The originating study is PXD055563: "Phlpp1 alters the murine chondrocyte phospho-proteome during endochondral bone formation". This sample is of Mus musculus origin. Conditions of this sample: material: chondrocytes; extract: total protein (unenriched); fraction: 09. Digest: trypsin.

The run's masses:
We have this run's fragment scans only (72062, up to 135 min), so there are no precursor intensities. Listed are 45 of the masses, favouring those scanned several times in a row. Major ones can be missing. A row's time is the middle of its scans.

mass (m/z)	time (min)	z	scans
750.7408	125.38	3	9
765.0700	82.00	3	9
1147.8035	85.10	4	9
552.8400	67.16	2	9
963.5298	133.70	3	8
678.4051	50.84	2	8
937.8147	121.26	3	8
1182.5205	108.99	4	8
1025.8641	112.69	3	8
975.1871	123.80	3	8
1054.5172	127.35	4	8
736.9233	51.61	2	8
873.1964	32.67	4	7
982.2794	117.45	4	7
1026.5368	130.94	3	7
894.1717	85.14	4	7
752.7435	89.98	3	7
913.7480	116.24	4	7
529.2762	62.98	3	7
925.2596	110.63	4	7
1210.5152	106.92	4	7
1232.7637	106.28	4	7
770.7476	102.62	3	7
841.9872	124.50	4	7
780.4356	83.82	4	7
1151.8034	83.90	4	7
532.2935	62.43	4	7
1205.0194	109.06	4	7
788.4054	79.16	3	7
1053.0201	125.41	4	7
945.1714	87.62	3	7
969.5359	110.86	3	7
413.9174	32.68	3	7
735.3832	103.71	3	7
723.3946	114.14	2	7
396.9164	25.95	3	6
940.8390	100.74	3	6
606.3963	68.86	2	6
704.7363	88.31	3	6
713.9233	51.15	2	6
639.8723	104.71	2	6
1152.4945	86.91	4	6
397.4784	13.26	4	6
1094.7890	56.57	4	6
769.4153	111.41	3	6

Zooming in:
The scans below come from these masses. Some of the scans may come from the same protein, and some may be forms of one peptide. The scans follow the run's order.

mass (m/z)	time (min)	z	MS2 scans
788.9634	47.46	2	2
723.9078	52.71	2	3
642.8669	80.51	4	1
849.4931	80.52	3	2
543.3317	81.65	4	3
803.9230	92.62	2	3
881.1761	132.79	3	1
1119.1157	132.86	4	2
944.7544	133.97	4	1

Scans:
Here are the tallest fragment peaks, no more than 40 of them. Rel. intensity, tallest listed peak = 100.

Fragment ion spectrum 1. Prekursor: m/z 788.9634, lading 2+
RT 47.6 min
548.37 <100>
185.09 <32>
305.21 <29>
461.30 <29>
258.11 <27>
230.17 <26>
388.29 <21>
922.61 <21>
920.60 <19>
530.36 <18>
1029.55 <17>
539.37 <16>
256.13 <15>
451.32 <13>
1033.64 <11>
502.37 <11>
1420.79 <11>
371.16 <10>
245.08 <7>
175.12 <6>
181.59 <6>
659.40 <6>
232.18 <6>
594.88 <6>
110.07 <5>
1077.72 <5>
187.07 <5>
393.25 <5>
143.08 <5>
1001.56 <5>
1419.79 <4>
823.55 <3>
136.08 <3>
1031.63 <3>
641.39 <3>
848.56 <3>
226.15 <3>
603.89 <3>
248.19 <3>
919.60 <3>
Fragment assignments: y(1) = 451.32 | y(2) = 548.37 | y(4) = 1077.72 | y(4)²⁺ = 539.37 | y(5)²⁺ = 603.89 | b(2) = 185.09 | b(3) = 256.13 | b(4) = 371.16 | b(7) = 1029.55 | y(2)-H2O = 530.36 | y(5)-H2O²⁺ = 594.88 | a(7) = 1001.56 | internal AA = 143.08 | internal AD = 187.07 | internal DE = 245.08 | internal AAD = 258.11 | internal EPK(tmtpro)-H2O = 641.39 | internal EPK(tmtpro) = 659.40 | tag ion = 305.21
Putative peptide: (ac)-AAADEPK(tmtpro)PK(tmtpro)
ID confidence: 0.99
Alternative assignments: nothing close

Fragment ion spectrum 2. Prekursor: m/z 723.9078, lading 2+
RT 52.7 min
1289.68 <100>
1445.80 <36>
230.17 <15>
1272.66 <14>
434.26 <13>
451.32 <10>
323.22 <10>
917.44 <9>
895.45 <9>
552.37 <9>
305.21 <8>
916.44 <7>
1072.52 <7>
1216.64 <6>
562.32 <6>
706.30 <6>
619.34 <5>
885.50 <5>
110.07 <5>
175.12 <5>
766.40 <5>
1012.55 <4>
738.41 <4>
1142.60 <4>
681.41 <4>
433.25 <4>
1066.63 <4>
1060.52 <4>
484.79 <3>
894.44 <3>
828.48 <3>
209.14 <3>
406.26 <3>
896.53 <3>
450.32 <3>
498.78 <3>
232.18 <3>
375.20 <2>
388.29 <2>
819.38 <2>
Fragment assignments: y(1) = 451.32 | y(2) = 552.37 | y(3) = 681.41 | y(4) = 828.48 | y(5) = 885.50 | b(1) = 434.26 | b(2) = 562.32 | b(3) = 619.34 | b(4) = 766.40 | b(5) = 895.45 | a(1) = 406.26 | a(4) = 738.41 | tag ion = 305.21
Putative peptide: (tmtpro)-EQGFETK(tmtpro)
ID confidence: 0.99
Alternative assignments: nothing close
Another precursor seems to contribute: (tmtpro)-HVSPAGAAVGVPLSEDEAR, charge 3, m/z 722.72; its peaks: y(1) = 175.12 | y(3) = 375.20 | y(6) = 706.30 | y(7) = 819.38 | y(8) = 916.44 | y(10) = 1072.52

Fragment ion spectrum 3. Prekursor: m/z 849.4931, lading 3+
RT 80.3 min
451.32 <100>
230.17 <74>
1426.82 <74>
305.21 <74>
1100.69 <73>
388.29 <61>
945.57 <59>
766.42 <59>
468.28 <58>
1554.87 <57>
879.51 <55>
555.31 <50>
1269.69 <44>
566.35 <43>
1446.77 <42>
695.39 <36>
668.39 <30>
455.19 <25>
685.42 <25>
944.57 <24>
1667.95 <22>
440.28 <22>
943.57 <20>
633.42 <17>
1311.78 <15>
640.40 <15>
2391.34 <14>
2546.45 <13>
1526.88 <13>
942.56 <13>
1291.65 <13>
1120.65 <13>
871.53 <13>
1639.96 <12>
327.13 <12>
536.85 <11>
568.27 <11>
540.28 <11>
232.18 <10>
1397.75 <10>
Fragment assignments: y(1) = 451.32 | y(2) = 566.35 | y(3) = 695.39 | y(4) = 766.42 | y(5) = 879.51 | y(7) = 1120.65 | y(10) = 1446.77 | b(1) = 468.28 | b(2) = 555.31 | b(3) = 668.39 | b(4) = 1100.69 | b(6) = 1311.78 | b(7) = 1426.82 | b(8) = 1554.87 | b(9) = 1667.95 | a(1) = 440.28 | a(3) = 640.40 | a(8) = 1526.88 | a(9) = 1639.96 | precursor = 2546.45 | internal PND = 327.13 | internal PNDQ = 455.19 | internal PNDQI = 568.27 | internal SLK(tmtpro) = 633.42 | tag ion = 305.21
Putative peptide: (tmtpro)-YSLK(tmtpro)PNDQILAEDK(tmtpro)
ID confidence: 0.99
Alternative assignments: nothing close

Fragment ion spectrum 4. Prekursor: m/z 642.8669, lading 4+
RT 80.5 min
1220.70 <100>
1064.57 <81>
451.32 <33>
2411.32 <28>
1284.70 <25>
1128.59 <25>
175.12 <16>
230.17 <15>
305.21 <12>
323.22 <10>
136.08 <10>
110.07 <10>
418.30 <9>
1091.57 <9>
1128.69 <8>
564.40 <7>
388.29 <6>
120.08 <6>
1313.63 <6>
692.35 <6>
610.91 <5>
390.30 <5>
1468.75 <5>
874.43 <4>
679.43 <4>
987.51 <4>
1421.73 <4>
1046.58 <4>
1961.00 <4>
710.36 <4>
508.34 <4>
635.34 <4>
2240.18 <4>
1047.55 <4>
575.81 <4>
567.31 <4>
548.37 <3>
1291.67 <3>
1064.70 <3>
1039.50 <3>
Fragment assignments: y(1) = 451.32 | y(10) = 1468.75 | Y immonium = 136.08 | tag ion = 305.21
Putative peptide: (tmtpro)-YSLK(tmtpro)PNDQILAEDK(tmtpro) plus a sodium ion in place of a proton (+21.982 Da), site not determined
ID confidence: 0.40
Alternative assignments: nothing close

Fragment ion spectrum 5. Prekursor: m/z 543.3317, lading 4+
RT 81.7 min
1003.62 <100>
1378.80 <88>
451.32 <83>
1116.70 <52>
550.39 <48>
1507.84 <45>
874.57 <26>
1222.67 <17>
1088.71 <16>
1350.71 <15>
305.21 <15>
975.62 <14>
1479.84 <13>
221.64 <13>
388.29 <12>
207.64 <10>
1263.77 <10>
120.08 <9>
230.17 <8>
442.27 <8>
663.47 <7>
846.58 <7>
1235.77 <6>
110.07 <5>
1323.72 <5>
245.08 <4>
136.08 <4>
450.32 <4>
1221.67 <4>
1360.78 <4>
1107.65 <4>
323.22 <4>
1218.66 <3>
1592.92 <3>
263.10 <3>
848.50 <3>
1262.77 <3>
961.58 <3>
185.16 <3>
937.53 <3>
Fragment assignments: y(1) = 451.32 | y(2) = 550.39 | y(3) = 663.47 | b(1) = 442.27 | b(1)²⁺ = 221.64 | b(2) = 874.57 | b(3) = 1003.62 | b(4) = 1116.70 | b(5) = 1263.77 | b(6) = 1378.80 | b(7) = 1507.84 | b(6)-H2O = 1360.78 | a(2) = 846.58 | a(3) = 975.62 | a(4) = 1088.71 | a(5) = 1235.77 | a(7) = 1479.84 | internal DE = 245.08 | internal FD = 263.10 | H immonium = 110.07 | F immonium = 120.08 | tag ion = 305.21
Putative peptide: (tmtpro)-HK(tmtpro)ELFDELVK(tmtpro)
ID confidence: 0.99
Alternative assignments: nothing close

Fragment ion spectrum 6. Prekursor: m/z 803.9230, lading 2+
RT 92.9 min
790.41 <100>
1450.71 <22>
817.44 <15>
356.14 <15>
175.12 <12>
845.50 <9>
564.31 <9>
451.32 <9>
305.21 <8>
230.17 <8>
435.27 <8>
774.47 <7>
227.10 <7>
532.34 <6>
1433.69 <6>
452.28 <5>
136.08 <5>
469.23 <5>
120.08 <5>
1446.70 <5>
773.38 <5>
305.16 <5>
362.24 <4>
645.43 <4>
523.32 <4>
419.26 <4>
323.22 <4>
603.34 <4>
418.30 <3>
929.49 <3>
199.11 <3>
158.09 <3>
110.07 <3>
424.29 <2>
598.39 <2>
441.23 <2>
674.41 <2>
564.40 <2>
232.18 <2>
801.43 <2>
Fragment assignments: y(1) = 175.12 | y(3) = 435.27 | y(4) = 564.31 | y(6) = 790.41 | b(1) = 362.24 | b(2) = 419.26 | b(4) = 603.34 | b(6) = 817.44 | y(1)-NH3 = 158.09 | y(2)-NH3 = 305.16 | y(6)-NH3 = 773.38 | internal PE-CO = 199.11 | internal PE = 227.10 | internal PEE = 356.14 | internal PEEL = 469.23 | F immonium = 120.08 | tag ion = 305.21
Putative peptide: (tmtpro)-GGPSVDPEELFR
ID confidence: 0.99
Alternative assignments: nothing close

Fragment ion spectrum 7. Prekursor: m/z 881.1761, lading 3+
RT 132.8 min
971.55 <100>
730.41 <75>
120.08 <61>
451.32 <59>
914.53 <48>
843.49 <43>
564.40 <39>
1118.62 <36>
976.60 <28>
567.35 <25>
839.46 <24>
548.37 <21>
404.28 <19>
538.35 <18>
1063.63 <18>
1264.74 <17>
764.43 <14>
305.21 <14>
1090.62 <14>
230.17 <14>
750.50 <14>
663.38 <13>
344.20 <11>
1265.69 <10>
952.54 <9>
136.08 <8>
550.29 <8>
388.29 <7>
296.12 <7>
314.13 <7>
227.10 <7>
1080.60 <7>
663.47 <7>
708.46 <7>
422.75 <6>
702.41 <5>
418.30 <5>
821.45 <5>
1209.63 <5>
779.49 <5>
Fragment assignments: y(1) = 451.32 | y(2) = 564.40 | y(3) = 663.47 | y(4) = 750.50 | y(6) = 976.60 | y(7) = 1063.63 | b(1) = 404.28 | b(2) = 567.35 | b(3) = 730.41 | b(4) = 843.49 | b(5) = 914.53 | b(6) = 971.55 | b(7) = 1118.62 | b(8) = 1265.69 | a(3) = 702.41 | a(7) = 1090.62 | internal PE = 227.10 | internal SPE-H2O = 296.12 | internal SPE = 314.13 | F immonium = 120.08 | Y immonium = 136.08 | tag ion = 305.21
Putative peptide: (tmtpro)-VYYIAGFFLTVSPESVLK(tmtpro)
ID confidence: 0.99
Alternative assignments: nothing close

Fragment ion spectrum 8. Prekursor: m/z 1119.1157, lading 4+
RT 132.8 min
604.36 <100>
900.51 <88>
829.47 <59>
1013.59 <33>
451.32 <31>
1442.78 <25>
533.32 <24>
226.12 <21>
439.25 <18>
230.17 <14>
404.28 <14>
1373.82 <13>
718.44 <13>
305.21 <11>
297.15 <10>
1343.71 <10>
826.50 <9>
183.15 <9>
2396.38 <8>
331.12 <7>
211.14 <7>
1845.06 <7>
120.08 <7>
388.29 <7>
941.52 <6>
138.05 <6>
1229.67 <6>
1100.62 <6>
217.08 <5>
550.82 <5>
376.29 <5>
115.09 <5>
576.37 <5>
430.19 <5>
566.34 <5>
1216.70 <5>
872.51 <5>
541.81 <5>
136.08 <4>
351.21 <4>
Fragment assignments: y(1) = 451.32 | y(2) = 566.34 | y(4) = 826.50 | y(5) = 941.52 | y(6) = 1373.82 | y(11) = 1845.06 | y(16) = 2396.38 | b(1) = 404.28 | b(2) = 533.32 | b(3) = 604.36 | b(5) = 829.47 | b(6) = 900.51 | b(7) = 1013.59 | b(8) = 1100.62 | b(9) = 1229.67 | b(10) = 1343.71 | b(11) = 1442.78 | a(1) = 376.29 | a(3) = 576.37 | a(6) = 872.51 | internal PL-CO = 183.15 | internal PL = 211.14 | internal SE = 217.08 | internal PQ = 226.12 | internal APQ = 297.15 | internal SEN = 331.12 | internal SENV = 430.19 | internal PLLD = 439.25 | F immonium = 120.08 | tag ion = 305.21
Putative peptide: (tmtpro)-VEAPQALSENVLFGM(ox)GNPLLDISAVVDK(tmtpro)DFLDK(tmtpro)
ID confidence: 0.99
Alternative assignments: nothing close

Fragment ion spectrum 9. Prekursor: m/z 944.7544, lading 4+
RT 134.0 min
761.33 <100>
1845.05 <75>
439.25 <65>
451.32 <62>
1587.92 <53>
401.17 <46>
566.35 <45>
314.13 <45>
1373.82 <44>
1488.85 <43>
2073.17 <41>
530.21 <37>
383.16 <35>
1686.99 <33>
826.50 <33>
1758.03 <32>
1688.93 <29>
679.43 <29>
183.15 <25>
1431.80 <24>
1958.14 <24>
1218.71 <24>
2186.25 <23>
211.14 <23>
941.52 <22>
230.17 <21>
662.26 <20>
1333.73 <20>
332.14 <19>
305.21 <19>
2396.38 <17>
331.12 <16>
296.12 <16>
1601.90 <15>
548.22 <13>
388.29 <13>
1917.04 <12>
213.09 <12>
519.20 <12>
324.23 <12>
Fragment assignments: y(1) = 451.32 | y(2) = 566.35 | y(3) = 679.43 | y(4) = 826.50 | y(5) = 941.52 | y(6) = 1373.82 | y(7) = 1488.85 | y(8) = 1587.92 | y(9) = 1686.99 | y(10) = 1758.03 | y(11) = 1845.05 | y(12) = 1958.14 | y(13) = 2073.17 | y(14) = 2186.25 | y(16) = 2396.38 | b(3) = 332.14 | b(5) = 548.22 | b(6) = 662.26 | b(7) = 761.33 | b(2)-H2O = 213.09 | b(3)-H2O = 314.13 | b(4)-H2O = 401.17 | b(5)-H2O = 530.21 | internal PL-CO = 183.15 | internal PL = 211.14 | internal PLL = 324.23 | internal SEN = 331.12 | internal PLLD = 439.25 | tag ion = 305.21
Putative peptide: (ac)-TSTSENVLFGMGNPLLDISAVVDK(tmtpro)DFLDK(tmtpro)
ID confidence: 0.99
Alternative assignments: nothing close

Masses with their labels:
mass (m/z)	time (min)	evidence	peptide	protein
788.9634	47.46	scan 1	(ac)-AAADEPK(tmtpro)PK(tmtpro)	Adk
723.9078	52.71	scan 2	(tmtpro)-EQGFETK(tmtpro)	Adk
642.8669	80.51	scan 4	(tmtpro)-YSLK(tmtpro)PNDQILAEDK(tmtpro) and a sodium ion in place of a proton (+21.982 Da), position not fixed by the fragments (only a guess)	Adk, if the peptide is right
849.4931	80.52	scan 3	(tmtpro)-YSLK(tmtpro)PNDQILAEDK(tmtpro)	Adk
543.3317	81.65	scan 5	(tmtpro)-HK(tmtpro)ELFDELVK(tmtpro)	Adk
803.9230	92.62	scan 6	(tmtpro)-GGPSVDPEELFR	Dnaja3
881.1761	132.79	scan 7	(tmtpro)-VYYIAGFFLTVSPESVLK(tmtpro)	Adk
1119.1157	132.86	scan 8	(tmtpro)-VEAPQALSENVLFGM(ox)GNPLLDISAVVDK(tmtpro)DFLDK(tmtpro)	Adk
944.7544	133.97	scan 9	(ac)-TSTSENVLFGMGNPLLDISAVVDK(tmtpro)DFLDK(tmtpro)	a variant or close relative of Adk

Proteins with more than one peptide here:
- Scans 1, 2, 3, 5, 7, 8 and 9: 7 peptides of Adenosine kinase (Adk, P55264) or of its close relatives. Scan 4 may belong here too.